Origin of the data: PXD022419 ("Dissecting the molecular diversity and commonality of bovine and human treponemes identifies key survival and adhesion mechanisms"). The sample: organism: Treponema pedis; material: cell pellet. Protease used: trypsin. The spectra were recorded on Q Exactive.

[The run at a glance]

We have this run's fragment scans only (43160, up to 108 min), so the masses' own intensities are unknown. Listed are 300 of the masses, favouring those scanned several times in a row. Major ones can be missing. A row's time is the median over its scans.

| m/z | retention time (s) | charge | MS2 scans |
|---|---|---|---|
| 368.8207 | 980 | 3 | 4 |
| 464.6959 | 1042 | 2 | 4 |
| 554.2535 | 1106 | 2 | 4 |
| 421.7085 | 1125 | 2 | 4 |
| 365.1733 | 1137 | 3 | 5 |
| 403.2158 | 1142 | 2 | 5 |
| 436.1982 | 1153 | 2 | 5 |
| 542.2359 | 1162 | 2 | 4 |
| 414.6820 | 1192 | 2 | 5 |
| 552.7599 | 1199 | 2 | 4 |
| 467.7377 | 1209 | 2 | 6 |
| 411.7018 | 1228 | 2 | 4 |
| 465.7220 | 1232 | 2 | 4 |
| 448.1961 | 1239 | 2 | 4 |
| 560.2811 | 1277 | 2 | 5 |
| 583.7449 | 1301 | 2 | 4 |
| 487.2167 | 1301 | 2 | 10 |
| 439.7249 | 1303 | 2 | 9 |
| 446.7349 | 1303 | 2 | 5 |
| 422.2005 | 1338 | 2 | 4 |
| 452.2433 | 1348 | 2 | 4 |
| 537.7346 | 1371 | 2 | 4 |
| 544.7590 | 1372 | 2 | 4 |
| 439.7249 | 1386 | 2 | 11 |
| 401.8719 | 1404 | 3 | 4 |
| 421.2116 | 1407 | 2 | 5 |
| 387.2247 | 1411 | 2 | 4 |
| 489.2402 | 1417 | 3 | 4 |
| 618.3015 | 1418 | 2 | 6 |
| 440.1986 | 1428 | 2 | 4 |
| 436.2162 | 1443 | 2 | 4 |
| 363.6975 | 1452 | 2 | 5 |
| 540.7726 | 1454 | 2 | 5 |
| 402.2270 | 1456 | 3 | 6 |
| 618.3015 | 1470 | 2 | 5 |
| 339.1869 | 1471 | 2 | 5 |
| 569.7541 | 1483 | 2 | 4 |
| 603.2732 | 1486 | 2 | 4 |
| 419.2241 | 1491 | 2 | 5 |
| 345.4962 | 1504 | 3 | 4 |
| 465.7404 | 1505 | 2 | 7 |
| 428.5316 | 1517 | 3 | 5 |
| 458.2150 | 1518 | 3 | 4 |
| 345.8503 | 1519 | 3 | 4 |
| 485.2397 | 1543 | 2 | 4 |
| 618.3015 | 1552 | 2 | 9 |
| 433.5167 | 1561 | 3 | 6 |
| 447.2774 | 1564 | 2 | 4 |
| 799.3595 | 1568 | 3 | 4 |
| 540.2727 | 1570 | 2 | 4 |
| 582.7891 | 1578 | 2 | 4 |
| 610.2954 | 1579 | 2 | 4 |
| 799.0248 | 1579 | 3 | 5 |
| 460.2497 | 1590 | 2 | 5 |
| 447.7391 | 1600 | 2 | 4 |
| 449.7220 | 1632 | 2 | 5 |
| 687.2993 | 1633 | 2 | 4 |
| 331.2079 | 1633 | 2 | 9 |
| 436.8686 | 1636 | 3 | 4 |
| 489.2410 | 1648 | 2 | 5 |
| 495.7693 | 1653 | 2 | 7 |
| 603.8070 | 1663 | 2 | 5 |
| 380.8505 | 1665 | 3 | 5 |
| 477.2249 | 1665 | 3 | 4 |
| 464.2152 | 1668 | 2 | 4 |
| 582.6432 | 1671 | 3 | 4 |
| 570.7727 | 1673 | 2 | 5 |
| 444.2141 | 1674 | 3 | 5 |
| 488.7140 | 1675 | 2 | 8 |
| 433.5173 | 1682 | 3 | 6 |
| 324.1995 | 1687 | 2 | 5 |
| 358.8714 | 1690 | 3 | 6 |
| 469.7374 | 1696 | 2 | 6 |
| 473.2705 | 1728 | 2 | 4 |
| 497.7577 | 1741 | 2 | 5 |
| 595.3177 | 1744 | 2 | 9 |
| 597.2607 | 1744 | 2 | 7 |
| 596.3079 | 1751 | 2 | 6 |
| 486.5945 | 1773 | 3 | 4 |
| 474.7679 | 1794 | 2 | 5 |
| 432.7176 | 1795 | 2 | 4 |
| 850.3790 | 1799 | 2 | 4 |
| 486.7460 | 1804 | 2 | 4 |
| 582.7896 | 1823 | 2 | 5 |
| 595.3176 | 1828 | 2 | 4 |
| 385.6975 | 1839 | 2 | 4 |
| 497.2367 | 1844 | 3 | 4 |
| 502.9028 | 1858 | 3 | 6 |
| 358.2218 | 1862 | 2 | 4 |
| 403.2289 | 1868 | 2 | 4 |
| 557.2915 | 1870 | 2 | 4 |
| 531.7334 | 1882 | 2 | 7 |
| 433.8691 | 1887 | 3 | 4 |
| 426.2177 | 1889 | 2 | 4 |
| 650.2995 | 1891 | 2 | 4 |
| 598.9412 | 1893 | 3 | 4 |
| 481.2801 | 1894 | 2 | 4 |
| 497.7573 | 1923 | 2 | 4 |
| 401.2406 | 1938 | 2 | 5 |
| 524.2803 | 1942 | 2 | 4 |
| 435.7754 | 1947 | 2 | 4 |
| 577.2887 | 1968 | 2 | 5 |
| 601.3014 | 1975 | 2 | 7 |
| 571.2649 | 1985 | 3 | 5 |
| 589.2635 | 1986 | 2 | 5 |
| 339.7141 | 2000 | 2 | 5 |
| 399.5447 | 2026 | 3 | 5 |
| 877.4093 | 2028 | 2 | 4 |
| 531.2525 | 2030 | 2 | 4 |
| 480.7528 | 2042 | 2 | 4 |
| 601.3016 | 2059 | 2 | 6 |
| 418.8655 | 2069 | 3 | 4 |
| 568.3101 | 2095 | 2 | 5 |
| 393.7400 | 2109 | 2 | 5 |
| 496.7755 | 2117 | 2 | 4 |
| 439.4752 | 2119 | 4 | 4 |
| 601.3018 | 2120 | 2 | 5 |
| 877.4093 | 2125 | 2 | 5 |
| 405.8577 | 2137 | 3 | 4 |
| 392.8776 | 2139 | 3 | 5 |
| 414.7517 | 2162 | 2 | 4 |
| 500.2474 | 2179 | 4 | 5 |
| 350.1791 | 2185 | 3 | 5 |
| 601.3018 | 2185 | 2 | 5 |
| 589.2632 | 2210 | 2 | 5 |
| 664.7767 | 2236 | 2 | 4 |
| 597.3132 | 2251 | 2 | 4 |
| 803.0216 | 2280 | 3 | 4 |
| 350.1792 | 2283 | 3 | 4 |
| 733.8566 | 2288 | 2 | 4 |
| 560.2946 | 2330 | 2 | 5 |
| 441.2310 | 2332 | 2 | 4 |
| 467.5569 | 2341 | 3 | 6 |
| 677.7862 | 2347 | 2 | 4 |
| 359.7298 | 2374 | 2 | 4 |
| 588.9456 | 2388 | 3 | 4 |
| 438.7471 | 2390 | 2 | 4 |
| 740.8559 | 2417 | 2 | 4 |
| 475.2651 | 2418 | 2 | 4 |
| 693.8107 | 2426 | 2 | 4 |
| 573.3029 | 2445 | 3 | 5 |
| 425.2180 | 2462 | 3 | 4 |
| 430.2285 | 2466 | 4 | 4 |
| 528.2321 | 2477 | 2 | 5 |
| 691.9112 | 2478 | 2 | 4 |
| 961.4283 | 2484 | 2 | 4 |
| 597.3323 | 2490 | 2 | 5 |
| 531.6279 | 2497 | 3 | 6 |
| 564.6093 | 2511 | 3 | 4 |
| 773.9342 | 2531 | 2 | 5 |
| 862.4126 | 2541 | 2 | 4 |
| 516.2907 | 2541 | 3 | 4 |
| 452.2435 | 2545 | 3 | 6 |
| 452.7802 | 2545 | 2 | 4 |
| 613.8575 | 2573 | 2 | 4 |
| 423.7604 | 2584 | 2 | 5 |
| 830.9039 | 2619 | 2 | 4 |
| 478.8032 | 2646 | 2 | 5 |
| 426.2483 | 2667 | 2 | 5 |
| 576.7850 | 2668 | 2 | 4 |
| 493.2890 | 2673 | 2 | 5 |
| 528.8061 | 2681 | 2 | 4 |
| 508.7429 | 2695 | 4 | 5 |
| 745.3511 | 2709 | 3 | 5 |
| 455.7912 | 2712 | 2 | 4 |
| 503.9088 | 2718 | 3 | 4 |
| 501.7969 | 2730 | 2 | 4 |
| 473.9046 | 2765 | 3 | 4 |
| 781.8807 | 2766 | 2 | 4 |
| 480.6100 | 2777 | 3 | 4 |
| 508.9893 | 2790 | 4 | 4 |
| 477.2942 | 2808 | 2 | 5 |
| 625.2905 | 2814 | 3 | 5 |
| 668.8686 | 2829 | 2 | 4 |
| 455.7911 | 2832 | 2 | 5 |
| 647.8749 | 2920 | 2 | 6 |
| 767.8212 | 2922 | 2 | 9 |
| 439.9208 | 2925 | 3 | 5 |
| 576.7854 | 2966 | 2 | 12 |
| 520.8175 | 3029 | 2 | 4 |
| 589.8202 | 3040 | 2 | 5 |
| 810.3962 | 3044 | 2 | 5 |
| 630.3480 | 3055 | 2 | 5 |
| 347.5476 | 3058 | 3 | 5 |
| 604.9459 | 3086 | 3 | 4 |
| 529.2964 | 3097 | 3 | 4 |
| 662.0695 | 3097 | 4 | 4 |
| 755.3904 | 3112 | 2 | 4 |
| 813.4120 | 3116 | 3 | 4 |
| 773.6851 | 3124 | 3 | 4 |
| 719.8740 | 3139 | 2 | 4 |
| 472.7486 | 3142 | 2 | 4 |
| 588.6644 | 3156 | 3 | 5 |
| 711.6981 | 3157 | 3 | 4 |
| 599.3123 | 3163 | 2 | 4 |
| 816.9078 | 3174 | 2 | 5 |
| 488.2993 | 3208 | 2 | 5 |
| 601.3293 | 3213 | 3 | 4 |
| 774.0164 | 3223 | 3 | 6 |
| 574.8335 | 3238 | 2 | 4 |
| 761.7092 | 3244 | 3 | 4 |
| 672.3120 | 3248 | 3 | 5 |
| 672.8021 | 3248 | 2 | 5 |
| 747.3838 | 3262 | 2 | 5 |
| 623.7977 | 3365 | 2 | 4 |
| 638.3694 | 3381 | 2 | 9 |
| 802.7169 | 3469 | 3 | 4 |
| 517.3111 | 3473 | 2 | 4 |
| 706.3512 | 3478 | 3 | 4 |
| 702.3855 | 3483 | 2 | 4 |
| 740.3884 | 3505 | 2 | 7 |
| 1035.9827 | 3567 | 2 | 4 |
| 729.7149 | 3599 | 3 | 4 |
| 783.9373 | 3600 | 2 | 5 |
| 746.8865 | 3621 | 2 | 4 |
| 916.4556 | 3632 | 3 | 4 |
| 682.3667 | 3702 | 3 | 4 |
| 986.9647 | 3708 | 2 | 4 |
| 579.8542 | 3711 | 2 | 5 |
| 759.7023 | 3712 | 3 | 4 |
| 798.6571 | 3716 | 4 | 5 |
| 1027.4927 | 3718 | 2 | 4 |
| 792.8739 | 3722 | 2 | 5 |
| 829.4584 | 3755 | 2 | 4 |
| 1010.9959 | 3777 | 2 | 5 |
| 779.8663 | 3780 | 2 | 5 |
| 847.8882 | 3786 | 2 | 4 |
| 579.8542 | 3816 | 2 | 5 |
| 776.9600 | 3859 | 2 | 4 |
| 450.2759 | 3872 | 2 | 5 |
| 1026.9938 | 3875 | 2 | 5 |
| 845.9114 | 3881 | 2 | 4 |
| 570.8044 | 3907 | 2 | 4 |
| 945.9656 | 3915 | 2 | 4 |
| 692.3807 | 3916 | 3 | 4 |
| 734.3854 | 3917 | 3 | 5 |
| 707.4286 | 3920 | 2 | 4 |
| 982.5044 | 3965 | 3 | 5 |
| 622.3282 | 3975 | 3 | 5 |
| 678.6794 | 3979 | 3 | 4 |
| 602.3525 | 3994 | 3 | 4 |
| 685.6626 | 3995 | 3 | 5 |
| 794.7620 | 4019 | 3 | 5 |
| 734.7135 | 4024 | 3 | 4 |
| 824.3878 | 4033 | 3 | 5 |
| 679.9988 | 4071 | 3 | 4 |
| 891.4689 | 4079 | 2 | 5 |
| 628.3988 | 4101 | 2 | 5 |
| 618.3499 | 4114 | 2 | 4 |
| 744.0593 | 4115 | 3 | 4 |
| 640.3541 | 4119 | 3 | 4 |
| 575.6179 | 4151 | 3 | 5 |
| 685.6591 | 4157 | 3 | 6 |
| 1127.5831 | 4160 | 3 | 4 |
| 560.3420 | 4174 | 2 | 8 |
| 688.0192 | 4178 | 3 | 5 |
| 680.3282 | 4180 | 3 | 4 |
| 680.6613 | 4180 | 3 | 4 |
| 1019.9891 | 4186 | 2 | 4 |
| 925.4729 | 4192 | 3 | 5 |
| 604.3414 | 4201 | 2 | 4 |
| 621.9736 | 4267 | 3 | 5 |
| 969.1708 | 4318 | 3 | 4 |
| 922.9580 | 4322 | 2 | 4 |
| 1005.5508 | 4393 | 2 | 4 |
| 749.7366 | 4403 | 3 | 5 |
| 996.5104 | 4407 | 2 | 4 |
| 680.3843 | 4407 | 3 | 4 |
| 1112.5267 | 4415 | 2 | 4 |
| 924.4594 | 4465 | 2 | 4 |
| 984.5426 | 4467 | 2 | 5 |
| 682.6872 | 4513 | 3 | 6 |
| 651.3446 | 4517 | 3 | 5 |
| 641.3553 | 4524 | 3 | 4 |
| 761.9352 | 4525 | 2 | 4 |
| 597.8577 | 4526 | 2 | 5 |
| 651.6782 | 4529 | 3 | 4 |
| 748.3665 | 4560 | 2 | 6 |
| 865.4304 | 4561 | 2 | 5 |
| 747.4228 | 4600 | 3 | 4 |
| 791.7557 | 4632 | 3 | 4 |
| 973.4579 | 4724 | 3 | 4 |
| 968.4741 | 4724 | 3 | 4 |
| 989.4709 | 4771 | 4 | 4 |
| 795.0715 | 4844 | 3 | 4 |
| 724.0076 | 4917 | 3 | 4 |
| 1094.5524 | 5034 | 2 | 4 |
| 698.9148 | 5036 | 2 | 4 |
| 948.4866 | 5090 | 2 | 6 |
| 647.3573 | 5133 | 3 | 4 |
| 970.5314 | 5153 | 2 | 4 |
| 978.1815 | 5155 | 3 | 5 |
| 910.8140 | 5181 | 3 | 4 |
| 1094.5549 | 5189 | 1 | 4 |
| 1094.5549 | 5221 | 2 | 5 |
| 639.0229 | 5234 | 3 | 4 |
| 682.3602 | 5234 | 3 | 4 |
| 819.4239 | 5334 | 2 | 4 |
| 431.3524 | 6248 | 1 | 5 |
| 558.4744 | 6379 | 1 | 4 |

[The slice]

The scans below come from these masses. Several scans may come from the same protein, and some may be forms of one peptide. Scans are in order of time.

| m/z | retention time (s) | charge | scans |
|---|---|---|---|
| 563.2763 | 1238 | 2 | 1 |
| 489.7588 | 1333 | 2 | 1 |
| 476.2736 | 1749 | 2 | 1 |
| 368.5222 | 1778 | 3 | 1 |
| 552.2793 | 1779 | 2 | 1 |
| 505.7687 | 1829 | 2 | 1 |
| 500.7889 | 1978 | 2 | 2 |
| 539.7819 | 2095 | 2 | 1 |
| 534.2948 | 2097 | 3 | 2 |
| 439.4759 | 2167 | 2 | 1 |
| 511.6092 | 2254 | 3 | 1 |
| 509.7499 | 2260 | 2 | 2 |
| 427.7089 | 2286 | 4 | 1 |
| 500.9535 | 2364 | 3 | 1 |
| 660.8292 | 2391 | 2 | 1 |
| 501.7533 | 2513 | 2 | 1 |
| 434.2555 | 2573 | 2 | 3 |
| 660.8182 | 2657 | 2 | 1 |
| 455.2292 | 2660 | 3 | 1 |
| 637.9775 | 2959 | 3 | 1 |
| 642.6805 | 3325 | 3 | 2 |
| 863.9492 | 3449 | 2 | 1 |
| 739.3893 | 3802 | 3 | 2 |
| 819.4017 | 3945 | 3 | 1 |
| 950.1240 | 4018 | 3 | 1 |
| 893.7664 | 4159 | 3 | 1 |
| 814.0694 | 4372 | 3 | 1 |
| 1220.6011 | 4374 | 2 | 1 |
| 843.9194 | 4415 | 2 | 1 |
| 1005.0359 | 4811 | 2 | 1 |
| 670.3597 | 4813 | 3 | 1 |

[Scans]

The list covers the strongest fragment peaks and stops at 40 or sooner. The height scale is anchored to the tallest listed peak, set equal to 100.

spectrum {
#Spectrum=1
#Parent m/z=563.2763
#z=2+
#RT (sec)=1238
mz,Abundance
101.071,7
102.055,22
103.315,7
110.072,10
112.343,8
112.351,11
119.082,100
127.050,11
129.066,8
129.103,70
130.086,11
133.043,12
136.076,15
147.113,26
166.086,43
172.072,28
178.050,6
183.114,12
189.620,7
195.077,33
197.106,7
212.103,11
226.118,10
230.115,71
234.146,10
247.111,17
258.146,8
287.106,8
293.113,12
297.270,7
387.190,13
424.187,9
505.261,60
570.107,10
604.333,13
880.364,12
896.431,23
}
Annotation:
- y1, 147.113
- y4, 505.261
- y5, 604.333
- y7, 896.431
- b2, 230.115
- y1-H2O, 129.103
- y1-NH3, 130.086
- y2-H2O, 258.146
- y3-NH3, 387.190
- b2-H2O, 212.103
- Imm-Q, 101.071
- Imm-E, 102.055
- Imm-Y, 136.076
Candidate peptides: {"TQYEVTQEK": "confident"}
Protein: Multifunctional fusion protein (msrA, S6A8Z8, Treponema pedis)

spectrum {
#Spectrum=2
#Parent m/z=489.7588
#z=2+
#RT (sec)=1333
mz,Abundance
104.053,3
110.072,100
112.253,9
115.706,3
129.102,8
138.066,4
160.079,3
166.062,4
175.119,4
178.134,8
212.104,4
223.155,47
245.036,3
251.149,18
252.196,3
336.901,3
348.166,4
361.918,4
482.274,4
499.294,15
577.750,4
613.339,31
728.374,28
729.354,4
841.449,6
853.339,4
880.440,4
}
Annotation:
- y6, 728.374
- y7, 841.449
- b2, 251.149
- y1-H2O, 129.102
- a2, 223.155
- Imm-H, 110.072
Candidate peptides: {"HLC(+57.02)RAGHK": "doubtful"}
Protein: Tyrosine--tRNA ligase (tyrS, S6A1P5, Treponema pedis), if the peptide is right

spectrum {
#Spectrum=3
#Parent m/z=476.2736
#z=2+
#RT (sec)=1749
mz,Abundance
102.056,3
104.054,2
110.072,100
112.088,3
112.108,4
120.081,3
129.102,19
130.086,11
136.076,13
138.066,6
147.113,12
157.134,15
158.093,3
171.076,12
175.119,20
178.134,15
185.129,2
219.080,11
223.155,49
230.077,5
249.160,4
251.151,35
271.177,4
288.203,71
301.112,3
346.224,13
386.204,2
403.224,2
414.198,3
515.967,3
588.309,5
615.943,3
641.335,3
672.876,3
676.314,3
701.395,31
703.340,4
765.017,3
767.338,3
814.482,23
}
Annotation:
- y1, 175.119
- y5, 588.309
- y6, 701.395
- y7, 814.482
- b2, 251.151
- y1-NH3, 158.093
- b3-H2O, 346.224
- a2, 223.155
- int. EING, 414.198
- Imm-E, 102.056
- Imm-H, 110.072
- Imm-R-NH3, 112.088
Candidate peptides: {"HIIEINGR": "fairly confident"}
Protein: Metallo-beta-lactamase family protein (HNP76_000354, A0A7W8G786, Treponema ruminis)

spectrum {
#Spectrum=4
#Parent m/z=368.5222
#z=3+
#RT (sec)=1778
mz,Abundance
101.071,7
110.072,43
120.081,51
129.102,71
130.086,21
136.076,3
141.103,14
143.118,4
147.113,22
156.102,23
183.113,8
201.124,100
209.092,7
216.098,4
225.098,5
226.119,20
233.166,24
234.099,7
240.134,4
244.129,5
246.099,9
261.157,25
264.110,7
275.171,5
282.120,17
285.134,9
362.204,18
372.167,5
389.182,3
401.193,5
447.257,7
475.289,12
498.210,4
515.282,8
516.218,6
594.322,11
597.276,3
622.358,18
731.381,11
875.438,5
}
Annotation:
- y1, 147.113
- y2, 261.157
- y4, 447.257
- y5, 594.322
- y6, 731.381
- y8, 875.438
- y1-H2O, 129.102
- y1-NH3, 130.086
- y2-NH3, 244.129
- y7-NH3^2+, 401.193
- a2, 201.124
- int. SH, 225.098
- int. GSH-H2O, 264.110
- int. GSH, 282.120
- int. HF, 285.134
- int. SHF, 372.167
- Imm-H, 110.072
- Imm-F, 120.081
Candidate peptides: {"DIGSHFSVNK": "confident"}
Protein: Tyrosine--tRNA ligase (tyrS, S6A1P5, Treponema pedis)

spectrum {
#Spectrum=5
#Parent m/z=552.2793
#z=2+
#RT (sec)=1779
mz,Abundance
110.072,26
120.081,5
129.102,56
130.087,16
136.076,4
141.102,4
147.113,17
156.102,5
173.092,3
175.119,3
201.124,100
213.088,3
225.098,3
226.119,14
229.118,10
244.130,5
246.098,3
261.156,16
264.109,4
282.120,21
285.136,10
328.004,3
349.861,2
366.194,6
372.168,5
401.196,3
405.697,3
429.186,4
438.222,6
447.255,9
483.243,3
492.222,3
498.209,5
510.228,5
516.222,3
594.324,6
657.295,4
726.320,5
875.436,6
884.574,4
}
The same neutral mass as scan 4, in a different charge state and at about the same time. Recurring here: scan 4's y1, y2, y4, y5 and y8.
Annotation:
- y1, 147.113
- y2, 261.156
- y4, 447.255
- y5, 594.324
- y6^2+, 366.194
- y8, 875.436
- y8^2+, 438.222
- b2, 229.118
- b5, 510.228
- b6, 657.295
- y1-H2O, 129.102
- y1-NH3, 130.087
- y2-NH3, 244.130
- y7-NH3^2+, 401.196
- b5-H2O, 492.222
- b7-H2O, 726.320
- a2, 201.124
- int. SH, 225.098
- int. GSH-H2O, 264.109
- int. GSH, 282.120
- int. HF, 285.136
- int. SHF, 372.168
- int. GSHF, 429.186
- Imm-H, 110.072
- Imm-F, 120.081
Candidate peptides: {"DIGSHFSVNK": "confident"}
Protein: Tyrosine--tRNA ligase (tyrS, S6A1P5, Treponema pedis)

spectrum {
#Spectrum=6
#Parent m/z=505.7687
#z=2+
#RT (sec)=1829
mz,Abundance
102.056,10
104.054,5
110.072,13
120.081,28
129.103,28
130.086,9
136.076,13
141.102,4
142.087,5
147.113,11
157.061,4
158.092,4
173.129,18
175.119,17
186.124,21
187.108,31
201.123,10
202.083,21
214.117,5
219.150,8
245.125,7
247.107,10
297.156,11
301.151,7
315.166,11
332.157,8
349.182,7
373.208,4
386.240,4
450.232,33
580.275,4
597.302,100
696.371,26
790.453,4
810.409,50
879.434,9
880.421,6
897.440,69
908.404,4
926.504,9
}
Annotation:
- y1, 175.119
- y3, 349.182
- y4, 450.232
- y5, 597.302
- y6, 696.371
- y7, 810.409
- y8, 897.440
- b2, 201.123
- b3, 315.166
- y1-NH3, 158.092
- y2-NH3, 245.125
- y3-NH3, 332.157
- y5-NH3, 580.275
- y8-H2O, 879.434
- y8-NH3, 880.421
- b3-H2O, 297.156
- a2, 173.129
- int. NV-CO, 186.124
- int. SN, 202.083
- int. NV, 214.117
- int. SNV, 301.151
- Imm-F, 120.081
Candidate peptides: {"ISNVFTSSR": "confident"}
Protein: CDP-diacylglycerol--glycerol-3-phosphate 3-phosphatidyltransferase (pgsA, S6A8C3, Treponema pedis)

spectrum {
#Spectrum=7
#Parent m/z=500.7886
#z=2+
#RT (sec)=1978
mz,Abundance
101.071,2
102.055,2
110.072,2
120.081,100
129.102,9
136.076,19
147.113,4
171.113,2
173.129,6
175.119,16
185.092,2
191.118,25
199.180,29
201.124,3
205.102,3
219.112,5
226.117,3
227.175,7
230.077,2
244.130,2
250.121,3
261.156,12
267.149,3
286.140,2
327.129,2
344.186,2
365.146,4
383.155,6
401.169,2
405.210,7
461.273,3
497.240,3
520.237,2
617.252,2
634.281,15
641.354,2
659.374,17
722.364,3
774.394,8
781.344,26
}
Annotation:
- y1, 147.113
- y2, 261.156
- y4, 461.273
- y6, 659.374
- y7, 774.394
- b2, 227.175
- y1-H2O, 129.102
- y2-NH3, 244.130
- a2, 199.180
- int. PTS, 286.140
- int. DPTS, 401.169
Candidate peptides: {"IIDPTSINK": "leaning", "IIDPTSLNK": "doubtful"}
Protein: Multifunctional fusion protein (msrA, S6A8Z8, Treponema pedis)
Probably co-isolated: AFFNDTER/2 at m/z 500.23, with y1 175.119, b2 219.112, y3 405.210, y4 520.237, y5 634.281, y6 781.344

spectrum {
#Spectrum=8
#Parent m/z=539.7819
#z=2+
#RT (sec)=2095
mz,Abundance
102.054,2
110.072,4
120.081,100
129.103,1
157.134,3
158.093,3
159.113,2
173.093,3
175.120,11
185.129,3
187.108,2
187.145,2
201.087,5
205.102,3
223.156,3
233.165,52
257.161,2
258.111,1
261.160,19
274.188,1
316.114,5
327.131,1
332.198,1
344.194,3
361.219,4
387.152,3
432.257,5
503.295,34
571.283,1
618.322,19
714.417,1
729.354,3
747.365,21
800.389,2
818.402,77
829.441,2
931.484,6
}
Annotation:
- y1, 175.120
- y2, 274.188
- y3, 361.219
- y4, 432.257
- y5, 503.295
- y6, 618.322
- y7, 747.365
- y8, 818.402
- y9, 931.484
- b2, 261.160
- b3, 332.198
- y1-NH3, 158.093
- y2-NH3, 257.161
- y3-NH3, 344.194
- y7-H2O, 729.354
- y8-H2O, 800.389
- a2, 233.165
- int. LA-CO, 157.134
- int. SV-CO, 159.113
- int. AE-CO, 173.093
- int. LA, 185.129
- int. SV, 187.108
- int. AE, 201.087
- int. DAA, 258.111
- int. AED, 316.114
- int. AEDA, 387.152
- Imm-E, 102.054
- Imm-F, 120.081
Candidate peptides: {"FLAEDAASVR": "confident"}
Protein: Tyrosine--tRNA ligase (tyrS, S6A1P5, Treponema pedis)

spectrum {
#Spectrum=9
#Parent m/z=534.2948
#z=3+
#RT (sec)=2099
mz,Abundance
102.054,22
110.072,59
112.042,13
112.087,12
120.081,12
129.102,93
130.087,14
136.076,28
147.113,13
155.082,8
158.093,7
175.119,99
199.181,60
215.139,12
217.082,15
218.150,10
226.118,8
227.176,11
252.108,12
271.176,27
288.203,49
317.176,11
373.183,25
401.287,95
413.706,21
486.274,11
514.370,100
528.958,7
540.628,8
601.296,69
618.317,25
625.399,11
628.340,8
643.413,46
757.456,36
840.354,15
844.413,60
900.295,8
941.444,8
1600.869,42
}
Annotation:
- y1, 175.119
- y2, 288.203
- y3, 401.287
- y4, 514.370
- y5, 643.413
- y6, 757.456
- b2, 217.082
- b3, 373.183
- b5, 601.296
- b7, 844.413
- y1-NH3, 158.093
- y2-NH3, 271.176
- y5-H2O, 625.399
- b7-H2O^2+, 413.706
- p, 1600.869
- int. LI-CO, 199.181
- int. LI, 227.176
- Imm-E, 102.054
- Imm-R-NH3, 112.087
Candidate peptides: {"TDRLDKDNELILR": "confident"}
Protein: Tyrosine--tRNA ligase (tyrS, S6A1P5, Treponema pedis)

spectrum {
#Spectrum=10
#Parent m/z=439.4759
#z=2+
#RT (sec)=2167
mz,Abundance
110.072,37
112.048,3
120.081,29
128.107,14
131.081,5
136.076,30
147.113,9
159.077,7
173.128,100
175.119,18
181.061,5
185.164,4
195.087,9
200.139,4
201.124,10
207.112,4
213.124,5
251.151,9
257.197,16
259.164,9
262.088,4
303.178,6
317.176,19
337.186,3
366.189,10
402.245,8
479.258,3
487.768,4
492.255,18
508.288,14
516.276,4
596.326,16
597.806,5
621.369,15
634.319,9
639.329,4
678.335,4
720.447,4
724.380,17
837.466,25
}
Annotation: none made
Candidate peptides: no peptide assigned

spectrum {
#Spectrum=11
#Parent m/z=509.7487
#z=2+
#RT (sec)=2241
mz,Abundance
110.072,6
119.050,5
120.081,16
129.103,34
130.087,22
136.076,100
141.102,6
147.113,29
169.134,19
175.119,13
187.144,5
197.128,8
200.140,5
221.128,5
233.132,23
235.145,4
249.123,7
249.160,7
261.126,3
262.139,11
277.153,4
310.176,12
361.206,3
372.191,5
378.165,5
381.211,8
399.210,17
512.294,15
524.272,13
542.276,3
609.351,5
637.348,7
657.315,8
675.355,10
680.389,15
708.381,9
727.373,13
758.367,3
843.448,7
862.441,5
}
Annotation:
- y1, 147.113
- y2, 310.176
- y3, 381.211
- y5, 657.315
- y6, 758.367
- b2, 261.126
- y1-H2O, 129.103
- y1-NH3, 130.087
- b2-CH4SO, 197.128
- a2, 233.132
- int. TF-CO, 221.128
- int. TF, 249.123
- int. TFE, 378.165
- Imm-F, 120.081
- Imm-Y, 136.076
Candidate peptides: {"M(+15.99)LTFEAYK": "fairly confident"}
Protein: Tyrosine--tRNA ligase (tyrS, S6A1P5, Treponema pedis)

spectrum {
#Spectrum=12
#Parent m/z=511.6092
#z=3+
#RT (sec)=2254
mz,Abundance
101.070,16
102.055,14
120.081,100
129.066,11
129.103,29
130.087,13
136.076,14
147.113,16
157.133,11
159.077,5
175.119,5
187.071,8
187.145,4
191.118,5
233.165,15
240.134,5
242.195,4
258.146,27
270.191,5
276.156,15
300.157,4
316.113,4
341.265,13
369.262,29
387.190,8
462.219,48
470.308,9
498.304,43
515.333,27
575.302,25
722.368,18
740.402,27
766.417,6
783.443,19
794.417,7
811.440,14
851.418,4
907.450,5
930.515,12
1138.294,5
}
Annotation:
- y1, 147.113
- y2, 276.156
- y4, 462.219
- y5, 575.302
- y6, 722.368
- y9, 907.450
- b2, 270.191
- b3, 369.262
- b4, 498.304
- b7, 740.402
- b8, 811.440
- y1-H2O, 129.103
- y1-NH3, 130.087
- y2-H2O, 258.146
- y3-H2O, 387.190
- b8-NH3, 794.417
- a2, 242.195
- a3, 341.265
- a4, 470.308
- a8, 783.443
- int. GA, 129.066
- int. GE-CO, 159.077
- int. GE, 187.071
- int. IGE, 300.157
- int. GEE, 316.113
- Imm-Q, 101.070
- Imm-E, 102.055
- Imm-F, 120.081
Candidate peptides: {"RLVEQGGAFIGEEK": "confident"}
Protein: Tyrosine--tRNA ligase (tyrS, S6A1P5, Treponema pedis)

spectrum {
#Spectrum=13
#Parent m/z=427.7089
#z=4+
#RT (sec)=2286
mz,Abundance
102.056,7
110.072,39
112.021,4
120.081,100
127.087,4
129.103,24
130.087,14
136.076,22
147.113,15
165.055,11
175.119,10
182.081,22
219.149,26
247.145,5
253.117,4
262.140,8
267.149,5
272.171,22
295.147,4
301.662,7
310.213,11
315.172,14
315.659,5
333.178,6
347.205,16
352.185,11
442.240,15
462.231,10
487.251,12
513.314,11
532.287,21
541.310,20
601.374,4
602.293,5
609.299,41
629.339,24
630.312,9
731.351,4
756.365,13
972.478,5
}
Annotation:
- y1, 147.113
- y2, 262.140
- y3, 333.178
- y5, 487.251
- b8, 731.351
- y1-H2O, 129.103
- y1-NH3, 130.087
- Imm-E, 102.056
- Imm-H, 110.072
- Imm-F, 120.081
Candidate peptides: {"TGGAHLGHVFEDGPADK": "fairly confident"}
Protein: Multifunctional fusion protein (msrA, S6A8Z8, Treponema pedis)

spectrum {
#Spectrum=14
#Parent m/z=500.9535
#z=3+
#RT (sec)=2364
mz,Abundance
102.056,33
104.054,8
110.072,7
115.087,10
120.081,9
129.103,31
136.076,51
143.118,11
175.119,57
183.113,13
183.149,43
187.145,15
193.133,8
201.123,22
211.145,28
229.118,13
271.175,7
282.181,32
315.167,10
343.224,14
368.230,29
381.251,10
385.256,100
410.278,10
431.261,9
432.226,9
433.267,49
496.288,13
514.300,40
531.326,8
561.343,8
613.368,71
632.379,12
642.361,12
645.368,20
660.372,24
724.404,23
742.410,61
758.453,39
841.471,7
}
Annotation:
- y1, 175.119
- y3, 385.256
- y3^2+, 193.133
- y4, 514.300
- y5, 613.368
- y6, 742.410
- y7, 841.471
- b6, 660.372
- y2-NH3, 271.175
- y3-NH3, 368.230
- y4-H2O, 496.288
- y6-H2O, 724.404
- b6-H2O, 642.361
- a6, 632.379
- int. PI-CO, 183.149
- int. VE-CO, 201.123
- int. PI, 211.145
- int. VE, 229.118
- int. PIA, 282.181
- int. PIAV, 381.251
- int. KPIA, 410.278
- Imm-E, 102.056
- Imm-Y, 136.076
Candidate peptides: {"YSKPIAVEVEPLR": "confident"}
Protein: Multifunctional fusion protein (msrA, S6A8Z8, Treponema pedis)

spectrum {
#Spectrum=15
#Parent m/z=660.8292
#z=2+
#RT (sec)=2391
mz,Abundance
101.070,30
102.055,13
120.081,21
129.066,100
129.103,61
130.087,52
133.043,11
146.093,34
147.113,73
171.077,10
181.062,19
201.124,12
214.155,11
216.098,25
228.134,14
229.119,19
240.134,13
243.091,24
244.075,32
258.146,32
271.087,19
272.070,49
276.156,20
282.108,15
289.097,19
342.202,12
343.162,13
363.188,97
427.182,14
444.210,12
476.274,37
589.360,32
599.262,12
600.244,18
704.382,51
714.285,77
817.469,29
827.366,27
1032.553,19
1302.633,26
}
Annotation:
- y1, 147.113
- y2, 276.156
- y3, 363.188
- y4, 476.274
- y5, 589.360
- y6, 704.382
- y7, 817.469
- y9, 1032.553
- b2, 289.097
- y1-H2O, 129.103
- y1-NH3, 130.087
- y2-H2O, 258.146
- b2-H2O, 271.087
- b2-NH3, 272.070
- b5-H2O, 599.262
- b5-NH3, 600.244
- b6-H2O, 714.285
- b7-H2O, 827.366
- a1, 101.070
- int. LS, 201.124
- int. TN, 216.098
- int. NL, 228.134
- int. LD, 229.119
- int. LDL, 342.202
- int. NLD, 343.162
- int. TNLD, 444.210
- Imm-E, 102.055
- Imm-C(cam), 133.043
Candidate peptides: {"QC(+57.02)TNLDLLSEK": "confident"}
Protein: Tyrosine--tRNA ligase (tyrS, S6A1P5, Treponema pedis)

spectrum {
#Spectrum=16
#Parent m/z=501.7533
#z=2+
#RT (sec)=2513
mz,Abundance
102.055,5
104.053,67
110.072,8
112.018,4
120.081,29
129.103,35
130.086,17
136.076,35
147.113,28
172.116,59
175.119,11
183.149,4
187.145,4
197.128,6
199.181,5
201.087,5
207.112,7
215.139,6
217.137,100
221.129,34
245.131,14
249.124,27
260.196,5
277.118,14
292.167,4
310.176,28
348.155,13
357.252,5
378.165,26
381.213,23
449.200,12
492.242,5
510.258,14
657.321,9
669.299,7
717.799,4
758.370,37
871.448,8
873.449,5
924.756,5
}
Against scan 11, this peptide measures about 15.99 Da lighter. The peaks in common include that scan's y1, y2, y3, y5 and y6. Moved by the same mass: scan 11's b2 to 245.131.
Annotation:
- y1, 147.113
- y2, 310.176
- y3, 381.213
- y4, 510.258
- y5, 657.321
- y6, 758.370
- y7, 871.448
- b2, 245.131
- y1-H2O, 129.103
- y1-NH3, 130.086
- y2-H2O, 292.167
- y4-H2O, 492.242
- a2, 217.137
- int. LT-CO, 187.145
- int. LT-H2O, 197.128
- int. EA, 201.087
- int. LT, 215.139
- int. TF-CO, 221.129
- int. TF, 249.124
- int. FE, 277.118
- int. FEA, 348.155
- int. TFE, 378.165
- int. TFEA, 449.200
- Imm-E, 102.055
- Imm-M, 104.053
- Imm-F, 120.081
- Imm-Y, 136.076
Candidate peptides: {"MLTFEAYK": "confident"}
Protein: Tyrosine--tRNA ligase (tyrS, S6A1P5, Treponema pedis)

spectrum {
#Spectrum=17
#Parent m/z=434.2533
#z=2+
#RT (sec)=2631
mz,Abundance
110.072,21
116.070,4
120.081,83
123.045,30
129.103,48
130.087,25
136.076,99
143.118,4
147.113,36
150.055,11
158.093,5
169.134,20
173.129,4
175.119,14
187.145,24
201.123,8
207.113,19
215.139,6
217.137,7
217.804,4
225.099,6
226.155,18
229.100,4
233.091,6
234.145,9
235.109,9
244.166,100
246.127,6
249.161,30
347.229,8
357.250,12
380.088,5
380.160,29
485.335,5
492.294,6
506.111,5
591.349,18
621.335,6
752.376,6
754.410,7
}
Annotation:
- y1, 147.113
- y2, 244.166
- y3, 357.250
- y5, 591.349
- y6, 754.410
- y1-H2O, 129.103
- y1-NH3, 130.087
- y2-H2O, 226.155
- a2, 249.161
- int. SF-CO, 207.113
- int. SF, 235.109
- Imm-F, 120.081
- Imm-Y, 136.076
Candidate peptides: {"IYSFLPK": "fairly confident"}
Protein: CDP-diacylglycerol--glycerol-3-phosphate 3-phosphatidyltransferase (pgsA, S6A8C3, Treponema pedis)

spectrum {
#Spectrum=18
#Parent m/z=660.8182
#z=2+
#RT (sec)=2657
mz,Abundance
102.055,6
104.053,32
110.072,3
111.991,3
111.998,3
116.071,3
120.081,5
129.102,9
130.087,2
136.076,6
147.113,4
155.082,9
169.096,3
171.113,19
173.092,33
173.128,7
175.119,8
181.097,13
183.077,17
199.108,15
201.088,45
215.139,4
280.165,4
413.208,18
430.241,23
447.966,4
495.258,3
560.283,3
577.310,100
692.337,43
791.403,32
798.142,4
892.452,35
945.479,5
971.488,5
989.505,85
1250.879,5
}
Annotation:
- y1, 175.119
- y4, 430.241
- y5, 577.310
- y6, 692.337
- y7, 791.403
- y8, 892.452
- y9, 989.505
- y9^2+, 495.258
- b2, 201.088
- y5-NH3, 560.283
- y9-H2O, 971.488
- b2-H2O, 183.077
- a1, 102.055
- a2, 173.092
- int. PA, 169.096
- int. PT-CO, 171.113
- int. PT-H2O, 181.097
- int. PT, 199.108
- Imm-M, 104.053
- Imm-F, 120.081
Candidate peptides: {"EAMPTVDFPASR": "confident"}
Protein: Tyrosine--tRNA ligase (tyrS, S6A1P5, Treponema pedis)

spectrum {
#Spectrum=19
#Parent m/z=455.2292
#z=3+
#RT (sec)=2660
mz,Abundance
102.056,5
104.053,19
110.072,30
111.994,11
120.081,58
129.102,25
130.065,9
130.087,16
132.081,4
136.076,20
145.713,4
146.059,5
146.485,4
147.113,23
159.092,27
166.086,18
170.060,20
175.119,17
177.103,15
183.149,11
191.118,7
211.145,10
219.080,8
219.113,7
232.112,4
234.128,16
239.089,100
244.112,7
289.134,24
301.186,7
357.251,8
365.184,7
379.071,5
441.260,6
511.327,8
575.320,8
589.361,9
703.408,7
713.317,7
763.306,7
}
Annotation: none made
Candidate peptides: unidentified

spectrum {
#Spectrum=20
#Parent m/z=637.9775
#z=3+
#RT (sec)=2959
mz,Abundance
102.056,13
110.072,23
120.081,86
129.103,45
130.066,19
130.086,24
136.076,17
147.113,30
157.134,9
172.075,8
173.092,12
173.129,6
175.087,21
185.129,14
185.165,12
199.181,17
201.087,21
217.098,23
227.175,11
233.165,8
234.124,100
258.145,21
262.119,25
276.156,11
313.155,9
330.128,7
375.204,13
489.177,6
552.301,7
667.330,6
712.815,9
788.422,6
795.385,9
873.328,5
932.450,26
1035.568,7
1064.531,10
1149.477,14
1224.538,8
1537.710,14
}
Annotation:
- y1, 147.113
- y2, 276.156
- y4, 552.301
- y5, 667.330
- y6, 795.385
- y7, 932.450
- y9, 1224.538
- y11^2+, 712.815
- y12, 1537.710
- b2, 262.119
- b3, 375.204
- y1-H2O, 129.103
- y1-NH3, 130.086
- y2-H2O, 258.145
- y2-NH3^2+, 130.066
- a2, 234.124
- int. LA-CO, 157.134
- int. AE-CO, 173.092
- int. LA, 185.129
- int. IL-CO, 199.181
- int. AE, 201.087
- int. IL, 227.175
- int. AEE, 330.128
- Imm-E, 102.056
- Imm-H, 110.072
- Imm-F, 120.081
- Imm-Y, 136.076
Candidate peptides: {"NFILAEEYHQDYLEK": "confident"}
Protein: Multifunctional fusion protein (msrA, S6A8Z8, Treponema pedis)

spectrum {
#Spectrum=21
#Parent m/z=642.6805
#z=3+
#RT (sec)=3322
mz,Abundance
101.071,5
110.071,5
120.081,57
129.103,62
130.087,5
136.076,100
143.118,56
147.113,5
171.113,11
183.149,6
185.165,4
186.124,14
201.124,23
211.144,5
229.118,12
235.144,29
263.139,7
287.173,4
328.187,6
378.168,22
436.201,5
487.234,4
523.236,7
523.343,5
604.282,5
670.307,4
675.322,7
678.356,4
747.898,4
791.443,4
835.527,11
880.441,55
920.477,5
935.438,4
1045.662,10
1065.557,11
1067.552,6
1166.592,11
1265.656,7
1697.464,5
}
Annotation:
- y1, 147.113
- y4, 436.201
- y5, 523.236
- y6, 670.307
- y8, 880.441
- y10, 1065.557
- y11, 1166.592
- y12, 1265.656
- b2, 171.113
- y1-H2O, 129.103
- y1-NH3, 130.087
- a2, 143.118
- int. PL-CO, 183.149
- int. GK, 186.124
- int. VT, 201.124
- int. PL, 211.144
- int. DI, 229.118
- int. YV-CO, 235.144
- int. YV, 263.139
- int. TGK, 287.173
- int. VDI, 328.187
- int. YVD, 378.168
- Imm-F, 120.081
- Imm-Y, 136.076
Candidate peptides: {"GIYVDIVTGKPLFSSSDK": "confident"}
Protein: Multifunctional fusion protein (msrA, S6A8Z8, Treponema pedis)

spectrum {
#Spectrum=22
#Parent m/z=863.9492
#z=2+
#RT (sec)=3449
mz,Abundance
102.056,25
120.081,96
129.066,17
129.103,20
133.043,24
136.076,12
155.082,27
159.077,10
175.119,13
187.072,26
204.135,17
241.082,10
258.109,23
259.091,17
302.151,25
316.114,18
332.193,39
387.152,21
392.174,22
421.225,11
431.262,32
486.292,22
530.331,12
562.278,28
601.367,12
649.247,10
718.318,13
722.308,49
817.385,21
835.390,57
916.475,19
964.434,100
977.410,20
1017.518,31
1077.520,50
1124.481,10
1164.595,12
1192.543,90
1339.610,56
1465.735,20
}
Annotation:
- y4, 486.292
- b2, 159.077
- y1-H2O, 129.103
- Imm-E, 102.056
- Imm-Y, 136.076
Candidate peptides: {"TGIYYTDNSILPEIK": "tentative"}
Protein: Multifunctional fusion protein (msrA, S6A8Z8, Treponema pedis), if the peptide is right
Probably co-isolated: AGEEFDIELC(+57.02)GLGC(+57.02)R/2 at m/z 863.38, with b2 129.066, y1 175.119, b3 258.109, b4 387.152, y3 392.174, y5 562.278, b6 649.247, y6 722.308, y7 835.390, y8 964.434, y9 1077.520, y10 1192.543, y11 1339.610

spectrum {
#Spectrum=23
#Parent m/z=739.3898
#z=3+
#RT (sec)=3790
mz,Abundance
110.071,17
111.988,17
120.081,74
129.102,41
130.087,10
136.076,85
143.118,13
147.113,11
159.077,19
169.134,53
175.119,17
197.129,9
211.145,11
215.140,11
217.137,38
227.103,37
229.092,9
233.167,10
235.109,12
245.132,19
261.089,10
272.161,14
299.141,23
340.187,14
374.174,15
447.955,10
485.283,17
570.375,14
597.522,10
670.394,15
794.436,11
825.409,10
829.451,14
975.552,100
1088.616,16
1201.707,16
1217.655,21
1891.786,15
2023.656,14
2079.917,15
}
Annotation:
- y1, 147.113
- y3^2+, 197.129
- y8, 975.552
- y10, 1201.707
- b2, 159.077
- b3, 272.161
- y1-H2O, 129.102
- y1-NH3, 130.087
- int. LP, 211.145
- int. PE, 227.103
- int. LPE, 340.187
- Imm-F, 120.081
- Imm-Y, 136.076
Candidate peptides: {"TGIYYTDNSILPEIKDFVK": "fairly confident"}
Protein: Multifunctional fusion protein (msrA, S6A8Z8, Treponema pedis)

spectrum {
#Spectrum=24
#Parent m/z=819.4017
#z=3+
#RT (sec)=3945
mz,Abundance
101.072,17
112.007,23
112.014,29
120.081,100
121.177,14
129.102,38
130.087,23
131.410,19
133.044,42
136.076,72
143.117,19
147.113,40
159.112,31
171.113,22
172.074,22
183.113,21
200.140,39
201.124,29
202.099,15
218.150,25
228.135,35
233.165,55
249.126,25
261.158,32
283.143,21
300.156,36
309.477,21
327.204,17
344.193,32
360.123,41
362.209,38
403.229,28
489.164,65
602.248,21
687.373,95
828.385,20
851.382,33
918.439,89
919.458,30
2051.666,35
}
Annotation:
- y1, 147.113
- y2, 218.150
- y4, 403.229
- y7, 687.373
- y7^2+, 344.193
- y9, 918.439
- b2, 261.158
- b3, 362.209
- y1-H2O, 129.102
- y1-NH3, 130.087
- y2-H2O, 200.140
- y2-NH3, 201.124
- a2, 233.165
- int. NI, 228.135
- int. PM(+15.99)D, 360.123
- int. PM(+15.99)DE, 489.164
- int. PM(+15.99)DEI, 602.248
- Imm-F, 120.081
- Imm-C(cam), 133.044
Candidate peptides: {"LFTFLPM(+15.99)DEIESVC(+57.02)AGNINAAK": "fairly confident"}
Protein: Tyrosine--tRNA ligase (tyrS, S6A1P5, Treponema pedis)

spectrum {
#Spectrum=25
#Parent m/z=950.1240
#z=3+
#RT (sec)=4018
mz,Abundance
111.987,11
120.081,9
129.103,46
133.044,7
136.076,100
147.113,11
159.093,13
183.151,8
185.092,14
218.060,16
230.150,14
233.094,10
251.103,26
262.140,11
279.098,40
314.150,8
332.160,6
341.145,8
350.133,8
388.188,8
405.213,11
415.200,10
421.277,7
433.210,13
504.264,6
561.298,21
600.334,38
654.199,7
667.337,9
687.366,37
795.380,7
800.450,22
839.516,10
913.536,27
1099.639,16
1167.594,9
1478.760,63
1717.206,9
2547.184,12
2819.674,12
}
Annotation:
- y1, 147.113
- y2, 262.140
- y4, 504.264
- y5, 667.337
- y6, 795.380
- y10, 1167.594
- y13, 1478.760
- b2, 279.098
- b3, 350.133
- y1-H2O, 129.103
- a2, 251.103
- int. PS, 185.092
- int. GC(+57.02), 218.060
- int. TK, 230.150
- int. PSF-H2O, 314.150
- int. PSF, 332.160
- int. LQY, 405.213
- int. PSFT, 433.210
- Imm-F, 120.081
- Imm-C(cam), 133.044
- Imm-Y, 136.076
- Imm-W, 159.093
Candidate peptides: {"YDAGC(+57.02)GWPSFTKPITTSALQYLEDK": "fairly confident"}
Protein: Multifunctional fusion protein (msrA, S6A8Z8, Treponema pedis)

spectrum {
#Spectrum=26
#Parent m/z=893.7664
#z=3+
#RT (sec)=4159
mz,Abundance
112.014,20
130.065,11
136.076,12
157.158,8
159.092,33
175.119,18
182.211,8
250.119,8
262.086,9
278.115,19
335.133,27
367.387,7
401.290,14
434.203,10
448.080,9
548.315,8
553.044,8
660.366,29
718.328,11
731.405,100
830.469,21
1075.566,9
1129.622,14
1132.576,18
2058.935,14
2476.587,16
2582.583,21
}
Annotation:
- y1, 175.119
- y3, 401.290
- y6, 660.366
- y7, 731.405
- y8, 830.469
- y10, 1075.566
- y11, 1132.576
- b2, 278.115
- b3, 335.133
- b4, 434.203
- b20-H2O, 2058.935
- a2, 250.119
- Imm-Y, 136.076
- Imm-W, 159.092
Candidate peptides: {"NYGVTLQIGGDDQWGNMVAGSDLIR": "fairly confident"}
Protein: Tyrosine--tRNA ligase (tyrS, S6A1P5, Treponema pedis)

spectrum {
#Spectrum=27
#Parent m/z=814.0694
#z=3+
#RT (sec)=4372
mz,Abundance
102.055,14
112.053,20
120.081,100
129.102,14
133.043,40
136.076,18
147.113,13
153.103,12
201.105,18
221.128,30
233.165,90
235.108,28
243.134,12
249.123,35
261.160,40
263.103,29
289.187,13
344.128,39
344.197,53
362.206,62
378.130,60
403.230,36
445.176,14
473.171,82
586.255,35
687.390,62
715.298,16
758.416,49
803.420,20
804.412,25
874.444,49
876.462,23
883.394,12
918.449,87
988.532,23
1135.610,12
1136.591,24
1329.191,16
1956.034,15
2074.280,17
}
Relative to scan 24, this peptide measures about 16.00 Da lighter. Recurring here: that scan's b2, b3, y1, y4, y7^2+ and y9.
Annotation:
- y1, 147.113
- y3, 289.187
- y4, 403.230
- y7^2+, 344.197
- y8, 758.416
- y9, 918.449
- b2, 261.160
- b3, 362.206
- y1-H2O, 129.102
- a2, 233.165
- int. FT-CO, 221.128
- int. EI, 243.134
- int. FT, 249.123
- int. PMD, 344.128
- int. PMDE, 473.171
- int. PMDEI, 586.255
- int. PMDEIE, 715.298
- Imm-E, 102.055
- Imm-F, 120.081
- Imm-C(cam), 133.043
Candidate peptides: {"LFTFLPMDEIESVC(+57.02)AGNINAAK": "fairly confident"}
Protein: Tyrosine--tRNA ligase (tyrS, S6A1P5, Treponema pedis)

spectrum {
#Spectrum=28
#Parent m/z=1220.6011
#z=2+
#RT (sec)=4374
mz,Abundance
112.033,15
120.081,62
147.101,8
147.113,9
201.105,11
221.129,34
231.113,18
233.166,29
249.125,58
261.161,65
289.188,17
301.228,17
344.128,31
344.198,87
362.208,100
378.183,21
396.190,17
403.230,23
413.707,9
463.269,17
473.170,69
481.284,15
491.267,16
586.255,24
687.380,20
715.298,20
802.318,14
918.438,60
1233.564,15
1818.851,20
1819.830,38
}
The same neutral mass as scan 27, at another charge and at about the same time. Recurring here: scan 27's b2, b3, y1, y3 and y4.
Annotation:
- y1, 147.113
- y3, 289.188
- y4, 403.230
- y7, 687.380
- y17, 1818.851
- b2, 261.161
- b3, 362.208
- b3-H2O, 344.198
- b4-H2O, 491.267
- a2, 233.166
- int. FT-CO, 221.129
- int. FT-H2O, 231.113
- int. FT, 249.125
- int. PMD, 344.128
- int. FTF-H2O, 378.183
- int. FTF, 396.190
- int. PMDE, 473.170
- int. PMDEI, 586.255
- int. PMDEIE, 715.298
- Imm-F, 120.081
Candidate peptides: {"LFTFLPMDEIESVC(+57.02)AGNINAAK": "fairly confident"}
Protein: Tyrosine--tRNA ligase (tyrS, S6A1P5, Treponema pedis)

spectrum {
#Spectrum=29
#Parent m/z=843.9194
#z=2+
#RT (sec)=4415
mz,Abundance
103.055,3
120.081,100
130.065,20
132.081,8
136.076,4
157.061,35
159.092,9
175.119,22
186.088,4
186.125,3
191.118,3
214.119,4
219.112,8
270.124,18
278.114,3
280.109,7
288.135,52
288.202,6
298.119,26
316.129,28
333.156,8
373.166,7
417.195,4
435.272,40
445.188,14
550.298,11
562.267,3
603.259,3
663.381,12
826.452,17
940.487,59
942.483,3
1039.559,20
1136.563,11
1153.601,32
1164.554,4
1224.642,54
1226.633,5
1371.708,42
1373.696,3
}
Annotation:
- y1, 175.119
- y2, 288.202
- y3, 435.272
- y4, 550.298
- y5, 663.381
- y6, 826.452
- y7, 940.487
- y8, 1039.559
- y9, 1153.601
- y10, 1224.642
- y11, 1371.708
- b2, 316.129
- b2-H2O, 298.119
- b3-H2O, 445.188
- a2, 288.135
- int. AN, 186.088
- int. NV-CO, 186.125
- int. FA-CO, 191.118
- int. NV, 214.119
- int. FA, 219.112
- int. NY, 278.114
- int. FAN, 333.156
- Imm-F, 120.081
- Imm-Y, 136.076
- Imm-W, 159.092
Candidate peptides: {"EWFANVNYIDFLR": "confident"}
Protein: Tyrosine--tRNA ligase (tyrS, S6A1P5, Treponema pedis)

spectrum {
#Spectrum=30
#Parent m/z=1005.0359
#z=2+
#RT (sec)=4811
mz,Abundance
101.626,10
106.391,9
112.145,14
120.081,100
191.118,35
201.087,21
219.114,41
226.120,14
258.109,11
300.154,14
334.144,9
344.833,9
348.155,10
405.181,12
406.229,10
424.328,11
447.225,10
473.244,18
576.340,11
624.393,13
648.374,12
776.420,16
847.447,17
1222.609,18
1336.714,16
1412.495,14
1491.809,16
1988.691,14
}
Annotation:
- y4, 406.229
- y6, 576.340
- y8, 776.420
- y9, 847.447
- y12, 1222.609
- y15, 1491.809
- b2, 219.114
- b3, 348.155
- b4, 405.181
- a2, 191.118
- int. AE, 201.087
- int. AEG, 258.109
- int. EGI, 300.154
- int. DLFA, 447.225
- Imm-F, 120.081
Candidate peptides: {"FAEGIGVLDLFAEAGLASTK": "fairly confident"}
Protein: Tyrosine--tRNA ligase (tyrS, S6A1P5, Treponema pedis)

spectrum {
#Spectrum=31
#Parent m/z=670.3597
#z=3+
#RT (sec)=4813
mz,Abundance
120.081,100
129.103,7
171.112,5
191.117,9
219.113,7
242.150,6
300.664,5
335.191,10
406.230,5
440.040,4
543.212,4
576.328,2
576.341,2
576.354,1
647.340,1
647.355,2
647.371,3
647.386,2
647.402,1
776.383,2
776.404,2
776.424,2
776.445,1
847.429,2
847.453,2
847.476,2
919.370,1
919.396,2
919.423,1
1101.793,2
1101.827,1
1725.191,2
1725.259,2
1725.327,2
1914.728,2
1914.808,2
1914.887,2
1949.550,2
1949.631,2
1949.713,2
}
The same neutral mass as scan 30, in a different charge state and at about the same time. Shared peaks include scan 30's b2, y4, y6, y8 and y9.
Annotation:
- y3, 335.191
- y4, 406.230
- y6, 576.341
- y7, 647.371
- y8, 776.424
- y9, 847.453
- b2, 219.113
- y1-H2O, 129.103
- a2, 191.117
- int. GI, 171.112
- int. AGL, 242.150
- Imm-F, 120.081
Candidate peptides: {"FAEGIGVLDLFAEAGLASTK": "fairly confident"}
Protein: Tyrosine--tRNA ligase (tyrS, S6A1P5, Treponema pedis)

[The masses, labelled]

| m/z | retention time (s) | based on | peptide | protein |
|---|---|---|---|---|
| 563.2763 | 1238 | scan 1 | TQYEVTQEK | msrA |
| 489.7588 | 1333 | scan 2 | HLC(+57.02)RAGHK (only a guess) | tyrS, if the peptide is right |
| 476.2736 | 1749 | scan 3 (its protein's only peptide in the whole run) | HIIEINGR | Metallo-beta-lactamase family protein (A0A7W8G786) (rests on one peptide) |
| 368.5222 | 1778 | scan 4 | DIGSHFSVNK | tyrS |
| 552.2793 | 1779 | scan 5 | DIGSHFSVNK | tyrS |
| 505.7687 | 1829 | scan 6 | ISNVFTSSR | pgsA |
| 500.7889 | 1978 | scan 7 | IIDPTSINK (I or L uncertain) | msrA |
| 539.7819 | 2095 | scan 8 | FLAEDAASVR | tyrS |
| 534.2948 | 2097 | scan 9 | TDRLDKDNELILR | tyrS |
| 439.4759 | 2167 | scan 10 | not assigned | - |
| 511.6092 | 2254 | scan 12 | RLVEQGGAFIGEEK | tyrS |
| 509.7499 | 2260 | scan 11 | M(+15.99)LTFEAYK | tyrS |
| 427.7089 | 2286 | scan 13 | TGGAHLGHVFEDGPADK | msrA |
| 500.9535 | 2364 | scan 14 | YSKPIAVEVEPLR | msrA |
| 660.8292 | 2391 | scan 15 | QC(+57.02)TNLDLLSEK | tyrS |
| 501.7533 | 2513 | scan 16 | MLTFEAYK | tyrS |
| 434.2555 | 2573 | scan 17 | IYSFLPK | pgsA |
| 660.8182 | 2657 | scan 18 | EAMPTVDFPASR | tyrS |
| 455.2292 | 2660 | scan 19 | not assigned | - |
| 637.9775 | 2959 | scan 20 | NFILAEEYHQDYLEK | msrA |
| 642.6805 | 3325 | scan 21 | GIYVDIVTGKPLFSSSDK | msrA |
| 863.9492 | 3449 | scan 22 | TGIYYTDNSILPEIK (uncertain) | msrA, if the peptide is right |
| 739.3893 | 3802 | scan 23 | TGIYYTDNSILPEIKDFVK | msrA |
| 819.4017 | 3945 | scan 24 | LFTFLPM(+15.99)DEIESVC(+57.02)AGNINAAK | tyrS |
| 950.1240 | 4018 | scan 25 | YDAGC(+57.02)GWPSFTKPITTSALQYLEDK | msrA |
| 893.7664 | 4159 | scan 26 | NYGVTLQIGGDDQWGNMVAGSDLIR | tyrS |
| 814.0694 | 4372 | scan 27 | LFTFLPMDEIESVC(+57.02)AGNINAAK | tyrS |
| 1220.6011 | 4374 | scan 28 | LFTFLPMDEIESVC(+57.02)AGNINAAK | tyrS |
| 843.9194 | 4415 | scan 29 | EWFANVNYIDFLR | tyrS |
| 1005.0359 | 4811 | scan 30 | FAEGIGVLDLFAEAGLASTK | tyrS |
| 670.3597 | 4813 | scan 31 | FAEGIGVLDLFAEAGLASTK | tyrS |

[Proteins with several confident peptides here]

- Scans 1, 7, 13, 14, 20, 21, 23 and 25: 8 peptides of Multifunctional fusion protein (msrA, S6A8Z8, Treponema pedis). These scans cover residues 118-126, 137-155, 161-188, 226-234, 251-293 and 306-322 of its 355 residues. Scan 22 may belong here too.
- Scans 4, 5, 8, 9, 11, 12, 15, 16, 18, 24, 26, 27, 28, 29, 30 and 31: 11 peptides of Tyrosine--tRNA ligase (tyrS, S6A1P5, Treponema pedis). These scans cover residues 16-26, 109-118, 124-154, 182-206, 267-288, 323-354, 359-372 and 382-394 of its 406 residues. Scan 2 may belong here too.
- Scans 6 and 17: 2 peptides of CDP-diacylglycerol--glycerol-3-phosphate 3-phosphatidyltransferase (pgsA, S6A8C3, Treponema pedis). These scans cover residues 3-11 and 150-156 of its 194 residues.